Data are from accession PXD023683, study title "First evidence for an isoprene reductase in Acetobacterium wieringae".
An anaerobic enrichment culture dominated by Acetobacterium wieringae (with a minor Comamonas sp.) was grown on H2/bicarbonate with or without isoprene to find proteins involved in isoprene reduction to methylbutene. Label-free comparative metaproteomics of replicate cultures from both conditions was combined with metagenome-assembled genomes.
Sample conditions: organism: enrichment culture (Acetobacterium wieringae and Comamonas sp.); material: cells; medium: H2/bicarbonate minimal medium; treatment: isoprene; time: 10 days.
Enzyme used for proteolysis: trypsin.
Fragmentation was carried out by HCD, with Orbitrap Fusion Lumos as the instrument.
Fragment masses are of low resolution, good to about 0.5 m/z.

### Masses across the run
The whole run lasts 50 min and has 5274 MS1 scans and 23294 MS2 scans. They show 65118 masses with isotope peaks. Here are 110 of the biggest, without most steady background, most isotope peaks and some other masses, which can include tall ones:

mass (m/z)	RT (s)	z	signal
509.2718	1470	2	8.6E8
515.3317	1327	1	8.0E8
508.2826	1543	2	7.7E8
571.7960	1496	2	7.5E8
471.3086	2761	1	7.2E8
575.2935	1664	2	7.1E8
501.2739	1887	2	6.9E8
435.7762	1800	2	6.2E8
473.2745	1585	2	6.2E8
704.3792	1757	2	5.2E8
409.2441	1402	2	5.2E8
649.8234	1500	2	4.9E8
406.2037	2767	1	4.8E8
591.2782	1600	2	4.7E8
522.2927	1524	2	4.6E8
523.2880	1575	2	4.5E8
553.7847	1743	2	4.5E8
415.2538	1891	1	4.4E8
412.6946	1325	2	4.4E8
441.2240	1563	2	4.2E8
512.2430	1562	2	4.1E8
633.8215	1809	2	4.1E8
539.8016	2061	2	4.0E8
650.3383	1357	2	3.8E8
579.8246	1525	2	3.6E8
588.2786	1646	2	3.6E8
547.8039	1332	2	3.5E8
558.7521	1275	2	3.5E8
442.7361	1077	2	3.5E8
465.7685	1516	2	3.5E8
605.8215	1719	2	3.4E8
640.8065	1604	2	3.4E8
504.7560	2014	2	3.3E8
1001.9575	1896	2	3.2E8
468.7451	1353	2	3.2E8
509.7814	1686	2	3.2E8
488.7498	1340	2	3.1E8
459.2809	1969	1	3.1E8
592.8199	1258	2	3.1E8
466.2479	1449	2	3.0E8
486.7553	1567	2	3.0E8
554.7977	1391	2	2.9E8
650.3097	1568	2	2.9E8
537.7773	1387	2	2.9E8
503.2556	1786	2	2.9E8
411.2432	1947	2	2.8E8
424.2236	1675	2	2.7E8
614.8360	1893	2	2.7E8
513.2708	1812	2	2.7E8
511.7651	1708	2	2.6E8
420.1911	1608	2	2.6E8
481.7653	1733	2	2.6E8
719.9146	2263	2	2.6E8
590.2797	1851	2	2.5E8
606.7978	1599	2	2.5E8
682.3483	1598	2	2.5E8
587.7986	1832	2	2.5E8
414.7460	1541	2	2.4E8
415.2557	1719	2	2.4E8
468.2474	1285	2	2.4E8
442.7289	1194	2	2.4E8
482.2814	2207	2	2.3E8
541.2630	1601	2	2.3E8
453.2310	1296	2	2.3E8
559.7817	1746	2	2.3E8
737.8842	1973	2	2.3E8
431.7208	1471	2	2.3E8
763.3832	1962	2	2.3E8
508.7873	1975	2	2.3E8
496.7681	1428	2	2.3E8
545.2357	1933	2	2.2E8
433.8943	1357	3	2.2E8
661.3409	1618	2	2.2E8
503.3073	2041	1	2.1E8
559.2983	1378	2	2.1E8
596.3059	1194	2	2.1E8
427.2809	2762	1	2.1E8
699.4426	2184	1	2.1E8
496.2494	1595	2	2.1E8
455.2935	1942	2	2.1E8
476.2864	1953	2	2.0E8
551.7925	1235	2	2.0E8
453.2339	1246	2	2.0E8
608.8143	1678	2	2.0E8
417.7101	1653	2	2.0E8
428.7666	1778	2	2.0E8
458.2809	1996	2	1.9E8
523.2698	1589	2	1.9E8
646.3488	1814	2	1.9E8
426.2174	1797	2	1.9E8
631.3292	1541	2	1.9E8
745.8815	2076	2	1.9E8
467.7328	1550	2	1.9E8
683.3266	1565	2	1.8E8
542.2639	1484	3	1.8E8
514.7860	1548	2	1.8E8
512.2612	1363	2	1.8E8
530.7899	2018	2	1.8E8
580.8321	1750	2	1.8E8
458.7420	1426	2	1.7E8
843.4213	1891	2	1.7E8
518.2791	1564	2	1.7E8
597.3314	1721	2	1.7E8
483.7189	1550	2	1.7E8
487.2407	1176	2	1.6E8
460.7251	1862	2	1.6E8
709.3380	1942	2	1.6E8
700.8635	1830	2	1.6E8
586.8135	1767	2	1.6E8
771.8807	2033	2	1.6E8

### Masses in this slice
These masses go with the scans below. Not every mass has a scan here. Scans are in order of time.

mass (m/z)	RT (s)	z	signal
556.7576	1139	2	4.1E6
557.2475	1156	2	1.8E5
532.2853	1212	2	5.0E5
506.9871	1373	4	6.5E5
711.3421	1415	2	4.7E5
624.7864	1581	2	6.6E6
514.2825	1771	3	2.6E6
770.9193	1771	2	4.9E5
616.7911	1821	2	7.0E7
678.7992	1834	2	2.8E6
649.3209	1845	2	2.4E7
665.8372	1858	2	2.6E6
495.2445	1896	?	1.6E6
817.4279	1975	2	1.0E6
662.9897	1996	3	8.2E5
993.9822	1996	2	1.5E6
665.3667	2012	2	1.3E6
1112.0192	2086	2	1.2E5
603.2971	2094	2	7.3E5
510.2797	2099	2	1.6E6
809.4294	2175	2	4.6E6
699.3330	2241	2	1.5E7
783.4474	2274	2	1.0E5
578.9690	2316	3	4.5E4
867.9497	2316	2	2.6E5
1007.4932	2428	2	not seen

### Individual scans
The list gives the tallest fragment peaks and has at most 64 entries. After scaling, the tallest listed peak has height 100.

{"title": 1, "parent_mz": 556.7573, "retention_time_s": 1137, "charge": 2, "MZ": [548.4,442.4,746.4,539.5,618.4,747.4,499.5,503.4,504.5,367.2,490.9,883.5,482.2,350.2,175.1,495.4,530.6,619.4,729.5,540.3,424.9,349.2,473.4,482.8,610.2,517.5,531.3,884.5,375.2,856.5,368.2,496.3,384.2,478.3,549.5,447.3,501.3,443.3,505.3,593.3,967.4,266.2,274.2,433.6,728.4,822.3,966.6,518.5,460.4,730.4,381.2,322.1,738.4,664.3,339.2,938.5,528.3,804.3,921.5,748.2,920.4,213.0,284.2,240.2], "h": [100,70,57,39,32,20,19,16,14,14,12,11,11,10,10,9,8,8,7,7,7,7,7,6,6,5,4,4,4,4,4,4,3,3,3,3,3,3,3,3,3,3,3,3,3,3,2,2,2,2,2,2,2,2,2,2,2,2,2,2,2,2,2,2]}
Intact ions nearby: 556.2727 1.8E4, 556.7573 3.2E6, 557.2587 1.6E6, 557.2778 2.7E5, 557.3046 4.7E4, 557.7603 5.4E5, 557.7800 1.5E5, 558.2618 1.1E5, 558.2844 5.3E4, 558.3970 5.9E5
Peak assignments: y1 (175.1); b2-NH3 (213.0); y2 (274.2); a3 (339.2); b3-H2O (349.2); b3-NH3 (350.2); b3 (367.2); b3 13C (368.2); y3 (375.2); y7²⁺ (442.4); b4-NH3 (478.3); b4 (495.4); b4 13C (496.3); y8²⁺ (499.5); y4 (503.4); b5-NH3 (593.3); b5 (610.2); y5 (618.4); y5 13C (619.4); y6-H2O (728.4); y6-NH3 (729.5); y6-NH3 13C (730.4); b6 (738.4); y6 (746.4); y6 13C (747.4); b7-NH3 (822.3); y7 (883.5); y7 13C (884.5); b8-H2O (920.4); b8-NH3 (921.5); b8 (938.5)
Putative peptide: DNHQDQTVR 99%

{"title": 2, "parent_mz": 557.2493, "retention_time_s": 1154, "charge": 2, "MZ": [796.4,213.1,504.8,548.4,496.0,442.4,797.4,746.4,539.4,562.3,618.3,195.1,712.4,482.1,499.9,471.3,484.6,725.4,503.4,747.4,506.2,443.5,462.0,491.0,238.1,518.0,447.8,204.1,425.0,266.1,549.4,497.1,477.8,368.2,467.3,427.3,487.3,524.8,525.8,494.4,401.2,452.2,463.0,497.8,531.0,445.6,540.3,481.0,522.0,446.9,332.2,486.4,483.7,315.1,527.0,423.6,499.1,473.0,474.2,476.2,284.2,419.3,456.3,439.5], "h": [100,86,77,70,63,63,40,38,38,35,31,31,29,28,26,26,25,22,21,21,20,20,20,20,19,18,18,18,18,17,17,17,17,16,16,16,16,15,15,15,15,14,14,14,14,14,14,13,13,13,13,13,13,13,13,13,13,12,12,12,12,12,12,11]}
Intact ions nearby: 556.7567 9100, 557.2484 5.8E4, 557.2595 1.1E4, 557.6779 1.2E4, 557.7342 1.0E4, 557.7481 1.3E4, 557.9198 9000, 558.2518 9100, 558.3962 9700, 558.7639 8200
Relative to scan 1, the neutral mass is about 0.98 Da heavier. The peaks in common include scan 1's y4, y5, y6, y7²⁺ and y8²⁺.
Peak assignments: b2-H2O (213.1); b3 (368.2); y7²⁺ (442.4); b4 (496.0); b4 13C (497.1); y8²⁺ (499.9); y4 (503.4); parent-H2O²⁺ (548.4); y5 (618.3); y6 (746.4); y6 13C (747.4)
Putative peptide: DN(deam)HQDQTVR 95%

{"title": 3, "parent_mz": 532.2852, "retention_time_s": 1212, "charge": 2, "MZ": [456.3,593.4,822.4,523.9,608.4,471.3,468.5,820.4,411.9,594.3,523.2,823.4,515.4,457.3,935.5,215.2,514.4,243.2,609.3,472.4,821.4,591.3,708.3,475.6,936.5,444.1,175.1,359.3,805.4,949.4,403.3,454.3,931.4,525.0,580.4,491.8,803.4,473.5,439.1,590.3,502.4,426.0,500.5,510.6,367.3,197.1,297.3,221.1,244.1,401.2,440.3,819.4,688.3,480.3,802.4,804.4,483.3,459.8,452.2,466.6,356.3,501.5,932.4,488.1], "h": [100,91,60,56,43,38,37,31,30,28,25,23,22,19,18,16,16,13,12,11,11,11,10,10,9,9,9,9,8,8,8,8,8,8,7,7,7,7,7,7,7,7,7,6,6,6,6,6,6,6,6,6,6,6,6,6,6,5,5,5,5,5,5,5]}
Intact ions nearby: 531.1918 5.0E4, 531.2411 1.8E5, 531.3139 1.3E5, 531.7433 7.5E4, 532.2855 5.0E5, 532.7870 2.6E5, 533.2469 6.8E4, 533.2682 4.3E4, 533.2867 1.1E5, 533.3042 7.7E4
Peak assignments: y1 (175.1); y5²⁺ (297.3); b3 (356.3); y3 (359.3); y7²⁺ (411.9); b4-NH3 (454.3); y4 (456.3); y4 13C (457.3); y8²⁺ (468.5); b4 (471.3); b4 13C (472.4); parent-H2O²⁺ (523.2); a5 (580.4); b5-H2O (590.3); b5-NH3 (591.3); y5 (593.4); y5 13C (594.3); b5 (608.4); b5 13C (609.3); b6-NH3 (688.3); y6 (708.3); b7 (802.4); y7-NH3 (805.4); y7 (822.4); y7 13C (823.4); y8 (935.5); y8 13C (936.5)
Putative peptide: KINDHPPSR 99%

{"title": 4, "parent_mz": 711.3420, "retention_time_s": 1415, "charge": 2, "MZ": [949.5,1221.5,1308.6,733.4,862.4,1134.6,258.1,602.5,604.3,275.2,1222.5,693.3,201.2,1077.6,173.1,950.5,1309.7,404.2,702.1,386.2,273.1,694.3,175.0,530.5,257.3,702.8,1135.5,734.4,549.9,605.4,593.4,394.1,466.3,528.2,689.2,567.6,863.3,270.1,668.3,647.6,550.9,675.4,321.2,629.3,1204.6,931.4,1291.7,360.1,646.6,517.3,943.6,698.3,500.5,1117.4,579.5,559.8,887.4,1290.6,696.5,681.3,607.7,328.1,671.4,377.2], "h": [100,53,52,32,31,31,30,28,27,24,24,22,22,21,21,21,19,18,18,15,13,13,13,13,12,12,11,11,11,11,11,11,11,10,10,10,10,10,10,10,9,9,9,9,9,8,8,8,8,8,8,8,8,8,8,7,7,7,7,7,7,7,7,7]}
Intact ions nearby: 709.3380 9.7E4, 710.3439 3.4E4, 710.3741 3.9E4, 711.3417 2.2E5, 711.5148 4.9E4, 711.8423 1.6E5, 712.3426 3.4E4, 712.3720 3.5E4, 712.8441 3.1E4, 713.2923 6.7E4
Peak assignments: a2 (173.1); b2 (201.2); y2-H2O (257.3); y2-NH3 (258.1); b3-H2O (270.1); y2 (275.2); b4-NH3 (328.1); y3-H2O (386.2); y3 (404.2); y4 (517.3); y9-H2O²⁺ (530.5); y5 (604.3); y5 13C (605.4); b7-H2O (671.4); y6 (733.4); y6 13C (734.4); y7 (862.4); y7 13C (863.3); b9-H2O (887.4); y8-H2O (931.4); y8 (949.5); y8 13C (950.5); y9 (1077.6); y10-NH3 (1117.4); y10 (1134.6); y10 13C (1135.5); y11-NH3 (1204.6); y11 (1221.5); y11 13C (1222.5); y12-H2O (1290.6); y12 (1308.6); y12 13C (1309.7)
Putative peptide: ISSGQSEESIEQK 99%

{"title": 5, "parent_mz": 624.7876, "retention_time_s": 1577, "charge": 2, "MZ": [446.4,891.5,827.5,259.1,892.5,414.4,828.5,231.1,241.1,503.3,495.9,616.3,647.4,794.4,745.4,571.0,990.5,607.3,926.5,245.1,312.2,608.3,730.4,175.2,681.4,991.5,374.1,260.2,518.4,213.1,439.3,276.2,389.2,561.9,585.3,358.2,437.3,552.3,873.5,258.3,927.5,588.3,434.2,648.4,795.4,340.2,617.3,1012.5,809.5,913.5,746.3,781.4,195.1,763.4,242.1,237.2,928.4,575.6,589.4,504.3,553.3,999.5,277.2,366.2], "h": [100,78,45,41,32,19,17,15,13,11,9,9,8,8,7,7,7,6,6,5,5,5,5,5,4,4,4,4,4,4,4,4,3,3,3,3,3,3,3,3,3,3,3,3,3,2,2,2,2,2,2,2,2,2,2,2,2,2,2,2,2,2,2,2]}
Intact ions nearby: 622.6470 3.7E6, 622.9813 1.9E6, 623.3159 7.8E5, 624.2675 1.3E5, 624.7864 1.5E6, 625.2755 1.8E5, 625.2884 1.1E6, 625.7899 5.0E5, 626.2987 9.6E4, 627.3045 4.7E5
Peak assignments: a2 (231.1); b2-H2O (241.1); b2 (259.1); y2 (276.2); b3-H2O (340.2); b3 (358.2); y3 (389.2); y7²⁺ (446.4); y8²⁺ (495.9); y4 (518.4); y5 (647.4); y5 13C (648.4); y6 (794.4); y6 13C (795.4); y7-H2O (873.5); y7 (891.5); y7 13C (892.5); y8 (990.5); y8 13C (991.5)
Putative peptide: EEVPM(ox)EEIEK 99%

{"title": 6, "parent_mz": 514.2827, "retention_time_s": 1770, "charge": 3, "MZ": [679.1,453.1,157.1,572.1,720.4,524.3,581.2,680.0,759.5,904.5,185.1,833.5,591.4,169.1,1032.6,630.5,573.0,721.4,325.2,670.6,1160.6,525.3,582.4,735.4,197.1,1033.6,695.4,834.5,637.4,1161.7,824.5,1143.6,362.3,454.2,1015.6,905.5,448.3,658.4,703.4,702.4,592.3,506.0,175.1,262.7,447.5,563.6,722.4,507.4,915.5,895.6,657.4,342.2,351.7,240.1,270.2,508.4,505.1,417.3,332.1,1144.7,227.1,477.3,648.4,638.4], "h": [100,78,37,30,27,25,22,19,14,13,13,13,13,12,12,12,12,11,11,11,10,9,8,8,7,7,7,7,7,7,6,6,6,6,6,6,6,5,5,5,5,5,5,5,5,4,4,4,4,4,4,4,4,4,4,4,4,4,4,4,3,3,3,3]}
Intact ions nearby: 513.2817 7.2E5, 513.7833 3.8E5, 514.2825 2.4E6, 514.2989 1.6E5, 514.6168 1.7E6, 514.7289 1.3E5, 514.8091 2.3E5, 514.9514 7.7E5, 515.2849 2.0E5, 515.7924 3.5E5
Peak assignments: a2 (157.1); b2 (185.1); y3 (362.3); y7²⁺ (417.3); y8²⁺ or y12³⁺ (453.1); y4 (477.3); y5 (591.4); y5 13C (592.3); y11²⁺ (630.5); b6 (637.4); b6 13C (638.4); y12²⁺ (679.1); y6-H2O (702.4); y6-NH3 (703.4); y6 (720.4); y6 13C (721.4); y13²⁺ (735.4); y7 (833.5); y7 13C (834.5); y8 (904.5); y8 13C (905.5); y9 (1032.6); y9 13C (1033.6); y10-NH3 (1143.6); y10-NH3 13C (1144.7); y10 (1160.6)
Putative peptide: ALPVQQAIENDSKK 99%

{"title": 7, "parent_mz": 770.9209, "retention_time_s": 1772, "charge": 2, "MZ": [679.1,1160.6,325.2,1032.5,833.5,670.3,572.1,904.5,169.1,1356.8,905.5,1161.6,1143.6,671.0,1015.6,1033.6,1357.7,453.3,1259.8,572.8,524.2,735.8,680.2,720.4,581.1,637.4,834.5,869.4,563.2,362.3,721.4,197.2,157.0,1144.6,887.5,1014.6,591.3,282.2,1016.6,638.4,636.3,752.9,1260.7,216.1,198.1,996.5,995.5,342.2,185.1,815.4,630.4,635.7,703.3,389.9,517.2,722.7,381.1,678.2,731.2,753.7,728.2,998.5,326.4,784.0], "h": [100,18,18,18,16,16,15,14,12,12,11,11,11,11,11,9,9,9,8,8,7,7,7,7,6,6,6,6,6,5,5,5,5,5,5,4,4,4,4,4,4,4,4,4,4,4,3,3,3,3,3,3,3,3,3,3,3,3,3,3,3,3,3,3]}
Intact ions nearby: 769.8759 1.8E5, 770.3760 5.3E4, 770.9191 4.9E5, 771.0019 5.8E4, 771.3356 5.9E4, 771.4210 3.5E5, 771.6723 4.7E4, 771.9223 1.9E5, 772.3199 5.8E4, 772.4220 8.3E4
The same neutral mass as scan 6, at another charge and at about the same time. Shared peaks include that scan's y5, y6, y7, y8, y9, y10, y11²⁺ and y12²⁺.
Peak assignments: b2 (185.1); b3 (282.2); y3 (362.3); b4 (381.1); y10-H2O²⁺ (572.1); y5 (591.3); y11²⁺ (630.4); b6 (637.4); y12²⁺ (679.1); y6-NH3 (703.3); y6 (720.4); y7-H2O (815.4); y7 (833.5); y7 13C (834.5); y8-NH3 (887.5); y8 (904.5); y9-H2O (1014.6); y9-NH3 (1015.6); y9-NH3 13C (1016.6); y9 (1032.5); y9 13C (1033.6); y10-NH3 (1143.6); y10-NH3 13C (1144.6); y10 (1160.6); y11 (1259.8); y11 13C (1260.7); y12 (1356.8); y12 13C (1357.7)
Putative peptide: ALPVQQAIENDSKK 99%

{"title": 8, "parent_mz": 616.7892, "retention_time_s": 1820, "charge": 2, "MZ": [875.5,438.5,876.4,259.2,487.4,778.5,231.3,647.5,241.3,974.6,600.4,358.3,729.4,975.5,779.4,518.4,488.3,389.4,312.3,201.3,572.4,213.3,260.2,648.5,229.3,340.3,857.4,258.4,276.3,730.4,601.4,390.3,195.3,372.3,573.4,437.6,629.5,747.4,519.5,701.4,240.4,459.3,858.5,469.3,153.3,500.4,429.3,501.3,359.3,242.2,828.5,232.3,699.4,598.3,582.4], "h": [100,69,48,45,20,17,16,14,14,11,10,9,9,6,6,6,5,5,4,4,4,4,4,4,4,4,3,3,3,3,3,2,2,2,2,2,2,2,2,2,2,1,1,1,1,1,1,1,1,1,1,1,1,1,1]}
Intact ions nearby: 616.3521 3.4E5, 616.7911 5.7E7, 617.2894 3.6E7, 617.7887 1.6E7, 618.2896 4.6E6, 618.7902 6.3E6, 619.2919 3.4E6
Against scan 5, the neutral mass is about 16.00 Da lighter. Recurring here: scan 5's b2, b3, y2, y3, y4 and y5. Moved by the same mass, divided by the ion's charge: that scan's y6 to 778.5, y7 to 875.5, y7²⁺ to 438.5, y8 to 974.6.
Peak assignments: a2 (231.3); b2-H2O (241.3); b2 (259.2); y2 (276.3); b3-H2O (340.3); b3 (358.3); b3 13C (359.3); y3-NH3 (372.3); y3 (389.4); y7²⁺ (438.5); y4 (518.4); y4 13C (519.5); y5 (647.5); y5 13C (648.5); y6 (778.5); y6 13C (779.4); y7-H2O (857.4); y7 (875.5); y7 13C (876.4); y8 (974.6); y8 13C (975.5)
Putative peptide: EEVPMEEIEK 99%

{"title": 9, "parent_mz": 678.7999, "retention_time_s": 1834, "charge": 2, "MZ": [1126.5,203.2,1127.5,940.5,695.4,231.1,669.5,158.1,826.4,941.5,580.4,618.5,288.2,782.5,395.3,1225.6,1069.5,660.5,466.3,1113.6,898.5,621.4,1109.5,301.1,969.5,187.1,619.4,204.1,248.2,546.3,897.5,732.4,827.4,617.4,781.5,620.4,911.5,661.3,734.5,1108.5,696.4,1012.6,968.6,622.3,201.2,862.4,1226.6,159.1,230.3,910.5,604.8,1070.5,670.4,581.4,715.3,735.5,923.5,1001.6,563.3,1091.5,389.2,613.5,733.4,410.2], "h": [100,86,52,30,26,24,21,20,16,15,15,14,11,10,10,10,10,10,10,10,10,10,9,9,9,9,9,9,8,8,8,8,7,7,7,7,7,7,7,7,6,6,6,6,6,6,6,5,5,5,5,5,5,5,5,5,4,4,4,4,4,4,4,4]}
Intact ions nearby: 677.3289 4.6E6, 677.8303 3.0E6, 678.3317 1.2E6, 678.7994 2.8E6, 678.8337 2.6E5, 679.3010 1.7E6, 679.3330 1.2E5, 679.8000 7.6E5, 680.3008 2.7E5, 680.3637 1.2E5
Peak assignments: a2 (203.2); b2 (231.1); y2 (248.2); b3 (288.2); a4 (389.2); y3 (395.3); y4 (466.3); y5-NH3 (563.3); y5 (580.4); y5 13C (581.4); y11²⁺ (613.5); y6 (695.4); y6 13C (696.4); y7 (826.4); y7 13C (827.4); y8-NH3 (923.5); y8 (940.5); y8 13C (941.5); y9 (1069.5); y9 13C (1070.5); b10-H2O (1091.5); y10-H2O (1108.5); b10 (1109.5); y10 (1126.5); y10 13C (1127.5); y11 (1225.6); y11 13C (1226.6)
Putative peptide: MVGENMDNAFTK 99%

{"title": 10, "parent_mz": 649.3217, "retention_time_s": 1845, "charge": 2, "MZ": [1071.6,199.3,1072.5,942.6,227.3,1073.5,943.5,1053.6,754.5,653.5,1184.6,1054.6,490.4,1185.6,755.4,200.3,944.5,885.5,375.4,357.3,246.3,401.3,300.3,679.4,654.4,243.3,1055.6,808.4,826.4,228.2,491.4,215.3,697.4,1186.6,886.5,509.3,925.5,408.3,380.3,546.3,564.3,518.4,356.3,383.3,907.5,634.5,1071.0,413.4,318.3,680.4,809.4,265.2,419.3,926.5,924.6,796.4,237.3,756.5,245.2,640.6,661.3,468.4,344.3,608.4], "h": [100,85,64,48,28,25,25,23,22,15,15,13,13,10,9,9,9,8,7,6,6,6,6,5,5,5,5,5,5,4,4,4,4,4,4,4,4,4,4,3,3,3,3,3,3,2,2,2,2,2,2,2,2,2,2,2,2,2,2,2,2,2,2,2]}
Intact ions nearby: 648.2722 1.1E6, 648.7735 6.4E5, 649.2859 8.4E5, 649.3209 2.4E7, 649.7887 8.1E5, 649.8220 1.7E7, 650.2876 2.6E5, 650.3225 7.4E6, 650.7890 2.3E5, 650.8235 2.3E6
Peak assignments: a2 (199.3); b2 (227.3); y2 (246.3); b3 (356.3); y3-H2O (357.3); y3 (375.4); b4 (413.4); y4 (490.4); y4 13C (491.4); y5 (653.5); y5 13C (654.4); y6 (754.5); y6 13C (755.4); b7 (808.4); b7 13C (809.4); y7 (885.5); y7 13C (886.5); y8-H2O (924.6); y8-NH3 (925.5); y8-NH3 13C (926.5); y8 (942.6); y8 13C (943.5); y9-H2O (1053.6); y9 (1071.6); y9 13C (1072.5); y10 (1184.6); y10 13C (1185.6)
Putative peptide: IIEGMTYDEVK 99%

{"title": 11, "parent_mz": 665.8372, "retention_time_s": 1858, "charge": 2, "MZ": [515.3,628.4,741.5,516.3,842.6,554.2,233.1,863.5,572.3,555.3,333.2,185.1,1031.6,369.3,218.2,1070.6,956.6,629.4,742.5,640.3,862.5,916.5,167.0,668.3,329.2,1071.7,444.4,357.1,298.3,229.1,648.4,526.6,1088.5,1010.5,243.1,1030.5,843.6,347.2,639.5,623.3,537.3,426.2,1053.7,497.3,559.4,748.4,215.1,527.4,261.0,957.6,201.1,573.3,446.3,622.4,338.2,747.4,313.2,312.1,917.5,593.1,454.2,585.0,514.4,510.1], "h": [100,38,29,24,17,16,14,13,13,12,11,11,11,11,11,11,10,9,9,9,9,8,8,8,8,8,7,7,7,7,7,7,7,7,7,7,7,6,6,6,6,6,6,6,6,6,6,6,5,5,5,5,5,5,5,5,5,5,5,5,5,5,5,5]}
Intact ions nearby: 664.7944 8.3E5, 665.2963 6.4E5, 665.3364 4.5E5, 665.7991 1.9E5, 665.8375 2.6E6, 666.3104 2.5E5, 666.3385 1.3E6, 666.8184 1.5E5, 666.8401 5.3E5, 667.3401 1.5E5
Peak assignments: y2-NH3 (201.1); y2 (218.2); a2 (233.1); b2-H2O (243.1); b2 (261.0); y3-H2O (329.2); b3-H2O (357.1); y5-H2O (497.3); y5 (515.3); y5 13C (516.3); b5-H2O (572.3); y6 (628.4); y6 13C (629.4); y7 (741.5); y7 13C (742.5); y8 (842.6); y8 13C (843.6); y9 (956.6); y9 13C (957.6); y10-NH3 (1053.7); y10 (1070.6); y10 13C (1071.7)
Putative peptide: EMNNTLLPAEAK 99%

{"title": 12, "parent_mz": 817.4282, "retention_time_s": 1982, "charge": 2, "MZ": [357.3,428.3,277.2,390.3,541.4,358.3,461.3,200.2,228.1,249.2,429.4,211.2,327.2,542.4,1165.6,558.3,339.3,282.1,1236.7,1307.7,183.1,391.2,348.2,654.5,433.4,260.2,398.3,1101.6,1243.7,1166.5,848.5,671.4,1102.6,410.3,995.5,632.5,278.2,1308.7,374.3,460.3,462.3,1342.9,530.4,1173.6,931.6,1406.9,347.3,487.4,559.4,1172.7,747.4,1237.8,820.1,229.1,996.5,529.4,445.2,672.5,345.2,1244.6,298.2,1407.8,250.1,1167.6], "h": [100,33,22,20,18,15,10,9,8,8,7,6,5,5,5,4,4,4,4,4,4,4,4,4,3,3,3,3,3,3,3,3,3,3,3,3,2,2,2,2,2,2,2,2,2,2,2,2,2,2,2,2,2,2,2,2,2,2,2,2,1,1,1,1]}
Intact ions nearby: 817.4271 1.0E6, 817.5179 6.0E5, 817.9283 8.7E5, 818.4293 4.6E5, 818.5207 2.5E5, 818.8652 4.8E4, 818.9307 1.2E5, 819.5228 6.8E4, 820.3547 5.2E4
Peak assignments: a2 (200.2); b2-NH3 (211.2); b2 (228.1); b3 (327.2); y3 (347.3); b4 (398.3); y4 (460.3); y6 (632.5); y13²⁺ (654.5); y7 (747.4); y8 (848.5); y9 (995.5); y9 13C (996.5); y11 (1165.6); y11 13C (1166.5); y12 (1236.7); y12 13C (1237.8); y13 (1307.7); y13 13C (1308.7)
Putative peptide: NIVAAGIM(ox)TDATLAEK 90%

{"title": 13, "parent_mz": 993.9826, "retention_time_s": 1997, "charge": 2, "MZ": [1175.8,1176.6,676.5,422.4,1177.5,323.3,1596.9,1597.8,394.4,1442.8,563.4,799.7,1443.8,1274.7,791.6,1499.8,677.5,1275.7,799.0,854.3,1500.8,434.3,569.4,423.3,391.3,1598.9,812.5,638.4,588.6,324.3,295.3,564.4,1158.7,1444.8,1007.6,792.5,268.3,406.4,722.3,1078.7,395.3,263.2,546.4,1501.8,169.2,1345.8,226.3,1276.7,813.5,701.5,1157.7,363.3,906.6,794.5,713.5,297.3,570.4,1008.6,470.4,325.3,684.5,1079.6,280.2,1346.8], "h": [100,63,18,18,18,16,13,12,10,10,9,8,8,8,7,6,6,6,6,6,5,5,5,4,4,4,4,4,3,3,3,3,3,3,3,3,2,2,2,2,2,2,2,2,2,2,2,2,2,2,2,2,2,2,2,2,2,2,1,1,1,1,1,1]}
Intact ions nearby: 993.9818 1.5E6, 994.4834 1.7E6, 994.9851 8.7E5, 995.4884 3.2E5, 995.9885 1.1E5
Peak assignments: b2 (263.2); a3 (363.3); b3 (391.3); b4-H2O (470.4); y4-NH3 (546.4); y4 (563.4); y4 13C (564.4); y10²⁺ (588.6); y5 (676.5); y5 13C (677.5); b7 (713.5); y13²⁺ (722.3); y6 (791.6); y6 13C (792.5); b8-H2O (794.5); y15²⁺ (799.0); b8 (812.5); b8 13C (813.5); y7 (906.6); y8 (1007.6); y8 13C (1008.6); y9 (1078.7); y9 13C (1079.6); y10-H2O (1157.7); y10-NH3 (1158.7); y10 (1175.8); y10 13C (1176.6); y11 (1274.7); y11 13C (1275.7); y13 (1442.8); y13 13C (1443.8); y14 (1499.8); y14 13C (1500.8); y15 (1596.9); y15 13C (1597.8)
Putative peptide: FDQPGPAVPATDDLPYQR 99%

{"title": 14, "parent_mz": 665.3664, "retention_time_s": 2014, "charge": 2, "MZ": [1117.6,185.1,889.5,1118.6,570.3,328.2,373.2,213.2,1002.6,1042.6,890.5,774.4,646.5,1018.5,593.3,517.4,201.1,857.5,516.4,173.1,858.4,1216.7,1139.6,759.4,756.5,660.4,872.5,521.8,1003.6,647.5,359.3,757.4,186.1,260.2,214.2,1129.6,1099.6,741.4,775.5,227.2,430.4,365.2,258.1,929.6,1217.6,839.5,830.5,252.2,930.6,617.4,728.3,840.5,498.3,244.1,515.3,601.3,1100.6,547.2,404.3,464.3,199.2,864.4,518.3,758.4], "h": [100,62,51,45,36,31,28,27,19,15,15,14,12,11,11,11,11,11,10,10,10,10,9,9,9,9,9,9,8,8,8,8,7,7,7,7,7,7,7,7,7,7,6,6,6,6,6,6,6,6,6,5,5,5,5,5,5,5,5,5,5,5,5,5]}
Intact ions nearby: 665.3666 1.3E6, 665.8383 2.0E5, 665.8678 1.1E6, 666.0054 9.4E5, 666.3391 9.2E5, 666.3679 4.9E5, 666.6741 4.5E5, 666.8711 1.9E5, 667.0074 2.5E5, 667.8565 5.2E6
Peak assignments: a2 (185.1); b2 (213.2); y2 (260.2); b3 (328.2); y3 (359.3); y4 (430.4); y5 (517.4); y5 13C (518.3); y6 (646.5); y7-H2O (756.5); y7 (774.4); y7 13C (775.5); y8-NH3 or a8 (872.5); y8 (889.5); y8 13C (890.5); y9 (1002.6); y9 13C (1003.6); a10 (1042.6); y10-H2O (1099.6); y10 (1117.6); y10 13C (1118.6); y11 (1216.7); y11 13C (1217.6)
Putative peptide: LVDLDQESAVLK 99%

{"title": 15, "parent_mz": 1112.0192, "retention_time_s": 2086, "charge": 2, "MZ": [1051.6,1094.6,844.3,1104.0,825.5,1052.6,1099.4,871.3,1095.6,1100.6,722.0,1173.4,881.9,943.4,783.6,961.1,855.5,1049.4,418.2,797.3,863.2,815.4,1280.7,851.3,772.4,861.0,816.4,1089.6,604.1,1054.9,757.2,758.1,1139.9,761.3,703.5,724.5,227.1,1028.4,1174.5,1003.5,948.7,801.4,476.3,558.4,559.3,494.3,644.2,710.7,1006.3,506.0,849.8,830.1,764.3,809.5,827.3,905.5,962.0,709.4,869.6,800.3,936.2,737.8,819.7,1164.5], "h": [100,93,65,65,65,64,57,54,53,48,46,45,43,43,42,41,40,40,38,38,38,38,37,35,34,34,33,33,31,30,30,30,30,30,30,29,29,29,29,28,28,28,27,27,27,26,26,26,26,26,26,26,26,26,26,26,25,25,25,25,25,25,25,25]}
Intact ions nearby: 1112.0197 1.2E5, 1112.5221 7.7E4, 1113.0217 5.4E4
Peak assignments: y4 (418.2); b5 (558.4); b7-H2O (797.3); b7 (815.4); y7 (825.5); b8 (943.4); y9 (1051.6); y9 13C (1052.6); y11 (1280.7)
Putative peptide: PPSFEEQQTQPEMFETGIK 65%

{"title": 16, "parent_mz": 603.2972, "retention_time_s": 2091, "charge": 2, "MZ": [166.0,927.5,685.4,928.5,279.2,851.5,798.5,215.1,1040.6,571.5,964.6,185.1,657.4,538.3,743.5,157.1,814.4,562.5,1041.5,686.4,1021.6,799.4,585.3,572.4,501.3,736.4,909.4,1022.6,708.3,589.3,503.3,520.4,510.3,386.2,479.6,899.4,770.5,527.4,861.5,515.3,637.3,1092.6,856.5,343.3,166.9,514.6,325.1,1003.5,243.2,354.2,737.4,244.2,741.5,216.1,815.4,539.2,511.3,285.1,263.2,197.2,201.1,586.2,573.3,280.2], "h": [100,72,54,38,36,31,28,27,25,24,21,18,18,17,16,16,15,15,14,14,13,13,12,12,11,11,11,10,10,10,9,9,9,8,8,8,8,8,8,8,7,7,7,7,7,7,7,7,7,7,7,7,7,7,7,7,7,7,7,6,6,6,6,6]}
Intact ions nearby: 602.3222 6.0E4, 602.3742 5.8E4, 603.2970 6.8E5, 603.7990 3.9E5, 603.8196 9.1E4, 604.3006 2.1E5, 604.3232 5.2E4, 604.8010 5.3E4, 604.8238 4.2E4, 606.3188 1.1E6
Peak assignments: a2 (157.1); y1 (166.0); b2 (185.1); y2 (279.2); y4-H2O (503.3); a5 (510.3); b5-H2O (520.4); b5 (538.3); b5 13C (539.2); a6 (657.4); b6 (685.4); b6 13C (686.4); a7 (770.5); b7 (798.5); b7 13C (799.4); b8 (927.5); b8 13C (928.5); y8-H2O (1003.5); y8 (1021.6); b9 (1040.6); b9 13C (1041.5); y9 (1092.6)
Putative peptide: LADTHFIELM(ox) 99%

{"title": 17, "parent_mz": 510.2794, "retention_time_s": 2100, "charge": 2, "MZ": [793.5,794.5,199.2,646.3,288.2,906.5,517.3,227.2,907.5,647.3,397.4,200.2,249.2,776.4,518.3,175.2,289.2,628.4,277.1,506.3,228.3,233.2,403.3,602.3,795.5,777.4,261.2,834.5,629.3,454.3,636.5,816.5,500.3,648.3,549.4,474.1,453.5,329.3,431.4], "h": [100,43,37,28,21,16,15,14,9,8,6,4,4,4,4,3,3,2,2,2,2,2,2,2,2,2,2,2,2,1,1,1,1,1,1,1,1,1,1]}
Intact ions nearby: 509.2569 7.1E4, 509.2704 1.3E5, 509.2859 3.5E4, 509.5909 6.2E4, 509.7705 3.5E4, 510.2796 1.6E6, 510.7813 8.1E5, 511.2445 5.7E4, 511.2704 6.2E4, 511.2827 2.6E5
Peak assignments: y1 (175.2); a2 (199.2); b2 (227.2); y2 (288.2); y6²⁺ (397.4); y3 (403.3); y4 (517.3); y4 13C (518.3); y5-H2O (628.4); y5 (646.3); y5 13C (647.3); y6-NH3 (776.4); y6-NH3 13C (777.4); y6 (793.5); y6 13C (794.5); y7 (906.5); y7 13C (907.5)
Putative peptide: LLFENDLR 99%

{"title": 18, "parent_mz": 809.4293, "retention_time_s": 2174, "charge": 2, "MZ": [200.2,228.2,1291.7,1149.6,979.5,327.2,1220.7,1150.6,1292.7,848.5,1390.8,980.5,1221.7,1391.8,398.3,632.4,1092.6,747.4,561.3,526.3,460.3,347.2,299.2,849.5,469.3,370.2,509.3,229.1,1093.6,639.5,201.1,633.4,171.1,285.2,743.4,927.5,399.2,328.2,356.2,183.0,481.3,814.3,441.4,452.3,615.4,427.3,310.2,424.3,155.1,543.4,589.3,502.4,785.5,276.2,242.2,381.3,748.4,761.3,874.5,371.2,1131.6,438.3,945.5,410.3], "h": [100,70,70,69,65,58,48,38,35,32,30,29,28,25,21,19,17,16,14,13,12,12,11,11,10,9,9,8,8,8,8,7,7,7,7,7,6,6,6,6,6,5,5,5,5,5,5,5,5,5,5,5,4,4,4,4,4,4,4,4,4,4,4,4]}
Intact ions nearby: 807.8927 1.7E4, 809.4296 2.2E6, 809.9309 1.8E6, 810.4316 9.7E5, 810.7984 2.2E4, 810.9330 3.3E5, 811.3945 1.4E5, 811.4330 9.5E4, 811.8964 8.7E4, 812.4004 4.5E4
Relative to scan 12, this peptide measures about 16.00 Da lighter. Shared peaks include that scan's b2, b3, b4, y3, y4, y6, y7 and y8. Moved by the same mass: scan 12's y9 to 979.5, y11 to 1149.6, y12 to 1220.7, y13 to 1291.7.
Peak assignments: a2 (200.2); b2 (228.2); y2 (276.2); a3 (299.2); b3-NH3 (310.2); b3 (327.2); y3 (347.2); a4 (370.2); b4-NH3 (381.3); b4 (398.3); b4 13C (399.2); a5 (441.4); b5-NH3 (452.3); y4 (460.3); b5 (469.3); y9-H2O²⁺ (481.3); b6-NH3 (509.3); b6 (526.3); y5-H2O (543.4); y5 (561.3); y6-NH3 (615.4); y6 (632.4); y6 13C (633.4); b7 (639.5); y15-H2O²⁺ (743.4); y7 (747.4); y7 13C (748.4); y8 (848.5); y8 13C (849.5); y9 (979.5); y9 13C (980.5); y10 (1092.6); y10 13C (1093.6); y11-H2O (1131.6); y11 (1149.6); y11 13C (1150.6); y12 (1220.7); y12 13C (1221.7); y13 (1291.7); y13 13C (1292.7); y14 (1390.8); y14 13C (1391.8)
Putative peptide: NIVAAGIMTDATLAEK 99%

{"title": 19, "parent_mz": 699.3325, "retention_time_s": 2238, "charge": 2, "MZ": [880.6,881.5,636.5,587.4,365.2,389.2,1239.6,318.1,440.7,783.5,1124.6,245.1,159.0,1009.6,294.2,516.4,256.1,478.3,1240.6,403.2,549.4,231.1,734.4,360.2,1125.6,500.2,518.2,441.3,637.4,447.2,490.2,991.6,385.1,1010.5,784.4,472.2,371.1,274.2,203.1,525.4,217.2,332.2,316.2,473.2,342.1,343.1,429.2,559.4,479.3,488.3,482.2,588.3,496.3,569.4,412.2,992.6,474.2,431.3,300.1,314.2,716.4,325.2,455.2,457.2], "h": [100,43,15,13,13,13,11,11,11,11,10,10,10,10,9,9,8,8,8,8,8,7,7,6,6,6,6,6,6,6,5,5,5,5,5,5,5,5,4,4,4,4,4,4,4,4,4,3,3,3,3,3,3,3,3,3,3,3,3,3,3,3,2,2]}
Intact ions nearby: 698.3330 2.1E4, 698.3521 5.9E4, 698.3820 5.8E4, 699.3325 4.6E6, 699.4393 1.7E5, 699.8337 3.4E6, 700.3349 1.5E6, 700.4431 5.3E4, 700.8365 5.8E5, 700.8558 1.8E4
Peak assignments: b2 (159.0); b3-H2O (256.1); b3 (274.2); y2 (294.2); y3 (365.2); b4-H2O (371.1); b4 (389.2); y8²⁺ (440.7); y4 (478.3); y4 13C (479.3); a5 (490.2); b5-H2O (500.2); b5 (518.2); y5 (549.4); a6 (587.4); y6 (636.5); y6 13C (637.4); y7 (783.5); y7 13C (784.4); y8 (880.6); y8 13C (881.5); y9-H2O (991.6); y9 (1009.6); y9 13C (1010.5); y10 (1124.6); y10 13C (1125.6); y11 (1239.6); y11 13C (1240.6)
Putative peptide: ASDDEPFSALAFK 99%

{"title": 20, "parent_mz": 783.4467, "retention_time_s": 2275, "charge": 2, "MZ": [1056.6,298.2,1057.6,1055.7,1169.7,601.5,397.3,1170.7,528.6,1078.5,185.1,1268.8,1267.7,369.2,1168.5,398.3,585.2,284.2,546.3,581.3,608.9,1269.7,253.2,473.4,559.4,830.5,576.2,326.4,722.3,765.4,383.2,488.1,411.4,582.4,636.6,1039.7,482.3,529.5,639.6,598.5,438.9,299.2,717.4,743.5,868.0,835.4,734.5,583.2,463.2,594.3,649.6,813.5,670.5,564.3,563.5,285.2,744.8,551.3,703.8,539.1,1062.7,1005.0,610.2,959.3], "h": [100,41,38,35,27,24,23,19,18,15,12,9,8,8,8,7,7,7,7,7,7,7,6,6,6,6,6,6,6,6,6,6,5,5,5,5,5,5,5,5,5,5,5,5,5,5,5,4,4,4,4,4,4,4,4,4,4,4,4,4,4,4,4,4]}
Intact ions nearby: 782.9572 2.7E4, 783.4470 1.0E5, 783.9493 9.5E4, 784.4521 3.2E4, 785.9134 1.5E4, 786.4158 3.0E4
Peak assignments: b2 (185.1); b3 (298.2); b4 (397.3); b4 13C (398.3); y9²⁺ (528.6); y5 (601.5); y7-NH3 (813.5); y7 (830.5); y9 (1056.6); y9 13C (1057.6); y10 (1169.7); y10 13C (1170.7); y11 (1268.8); y11 13C (1269.7)
Putative peptide: ALIVLPENN(deam)EAIIR 80%; alternatively ALIVLPEN(deam)NEAIIR 15%
The doubt is over which residue is modified.

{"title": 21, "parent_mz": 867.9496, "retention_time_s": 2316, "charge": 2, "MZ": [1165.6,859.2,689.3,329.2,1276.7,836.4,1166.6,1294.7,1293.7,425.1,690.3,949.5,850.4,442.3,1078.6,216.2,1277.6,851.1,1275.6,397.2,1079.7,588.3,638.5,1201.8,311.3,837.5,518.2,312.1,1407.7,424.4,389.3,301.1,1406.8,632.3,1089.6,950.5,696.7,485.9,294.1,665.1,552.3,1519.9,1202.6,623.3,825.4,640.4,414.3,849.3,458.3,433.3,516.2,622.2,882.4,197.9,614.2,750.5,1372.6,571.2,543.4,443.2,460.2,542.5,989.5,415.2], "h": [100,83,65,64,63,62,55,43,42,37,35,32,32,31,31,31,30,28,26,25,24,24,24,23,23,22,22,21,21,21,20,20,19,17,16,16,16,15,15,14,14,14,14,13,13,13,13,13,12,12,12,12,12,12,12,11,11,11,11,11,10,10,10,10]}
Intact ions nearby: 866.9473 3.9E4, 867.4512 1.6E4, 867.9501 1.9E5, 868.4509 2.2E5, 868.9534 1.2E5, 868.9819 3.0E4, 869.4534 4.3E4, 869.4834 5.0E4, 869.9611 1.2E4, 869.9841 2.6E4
Peak assignments: b2 (216.2); a3 (301.1); b3-H2O (311.3); b3 (329.2); y3 (389.3); a4 (414.3); b4-H2O (424.4); b4 (442.3); b4 13C (443.2); y4 (518.2); b5-H2O (552.3); y5 (632.3); b6-NH3 (640.4); y6 (689.3); y6 13C (690.3); y7 (836.4); y7 13C (837.5); parent-H2O²⁺ (859.2); b8-NH3 (882.4); y8 (949.5); y8 13C (950.5); y9 (1078.6); y9 13C (1079.7); y10 (1165.6); y10 13C (1166.6); y11-NH3 (1276.7); y11-NH3 13C (1277.6); y11 (1293.7); y12 (1406.8); y12 13C (1407.7); y13 (1519.9)
Putative peptide: QSLLQSELFGNELEK 99%

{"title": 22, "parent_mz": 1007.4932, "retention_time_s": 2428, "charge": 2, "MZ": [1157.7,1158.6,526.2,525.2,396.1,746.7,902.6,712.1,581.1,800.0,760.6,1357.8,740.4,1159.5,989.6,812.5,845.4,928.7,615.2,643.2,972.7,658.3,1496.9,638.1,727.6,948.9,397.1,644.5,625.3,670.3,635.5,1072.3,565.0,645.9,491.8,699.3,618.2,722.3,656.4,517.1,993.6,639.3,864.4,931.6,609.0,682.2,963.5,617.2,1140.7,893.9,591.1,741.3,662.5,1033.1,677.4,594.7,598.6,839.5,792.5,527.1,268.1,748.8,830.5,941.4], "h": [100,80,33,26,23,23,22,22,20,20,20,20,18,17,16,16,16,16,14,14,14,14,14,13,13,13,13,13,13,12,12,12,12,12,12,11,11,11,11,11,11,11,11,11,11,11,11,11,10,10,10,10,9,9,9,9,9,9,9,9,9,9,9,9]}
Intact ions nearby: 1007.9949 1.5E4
Peak assignments: none made
Putative peptide: unknown

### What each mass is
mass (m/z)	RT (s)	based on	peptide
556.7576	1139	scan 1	DNHQDQTVR
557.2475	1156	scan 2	DN(deam)HQDQTVR
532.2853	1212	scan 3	KINDHPPSR
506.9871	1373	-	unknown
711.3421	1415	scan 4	ISSGQSEESIEQK
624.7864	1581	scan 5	EEVPM(ox)EEIEK
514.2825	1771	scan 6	ALPVQQAIENDSKK
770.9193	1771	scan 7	ALPVQQAIENDSKK
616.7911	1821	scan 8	EEVPMEEIEK
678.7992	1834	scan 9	MVGENMDNAFTK
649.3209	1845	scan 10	IIEGMTYDEVK
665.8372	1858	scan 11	EMNNTLLPAEAK
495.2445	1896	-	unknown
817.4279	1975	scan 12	NIVAAGIM(ox)TDATLAEK
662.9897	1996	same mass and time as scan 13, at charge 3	FDQPGPAVPATDDLPYQR
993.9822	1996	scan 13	FDQPGPAVPATDDLPYQR
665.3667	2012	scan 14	LVDLDQESAVLK
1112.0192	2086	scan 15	PPSFEEQQTQPEMFETGIK (uncertain)
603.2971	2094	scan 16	LADTHFIELM(ox)
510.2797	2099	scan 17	LLFENDLR
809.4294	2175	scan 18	NIVAAGIMTDATLAEK
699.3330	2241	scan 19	ASDDEPFSALAFK
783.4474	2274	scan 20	ALIVLPENN(deam)EAIIR (site uncertain)
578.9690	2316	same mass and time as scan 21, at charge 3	QSLLQSELFGNELEK
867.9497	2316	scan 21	QSLLQSELFGNELEK
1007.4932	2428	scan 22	unknown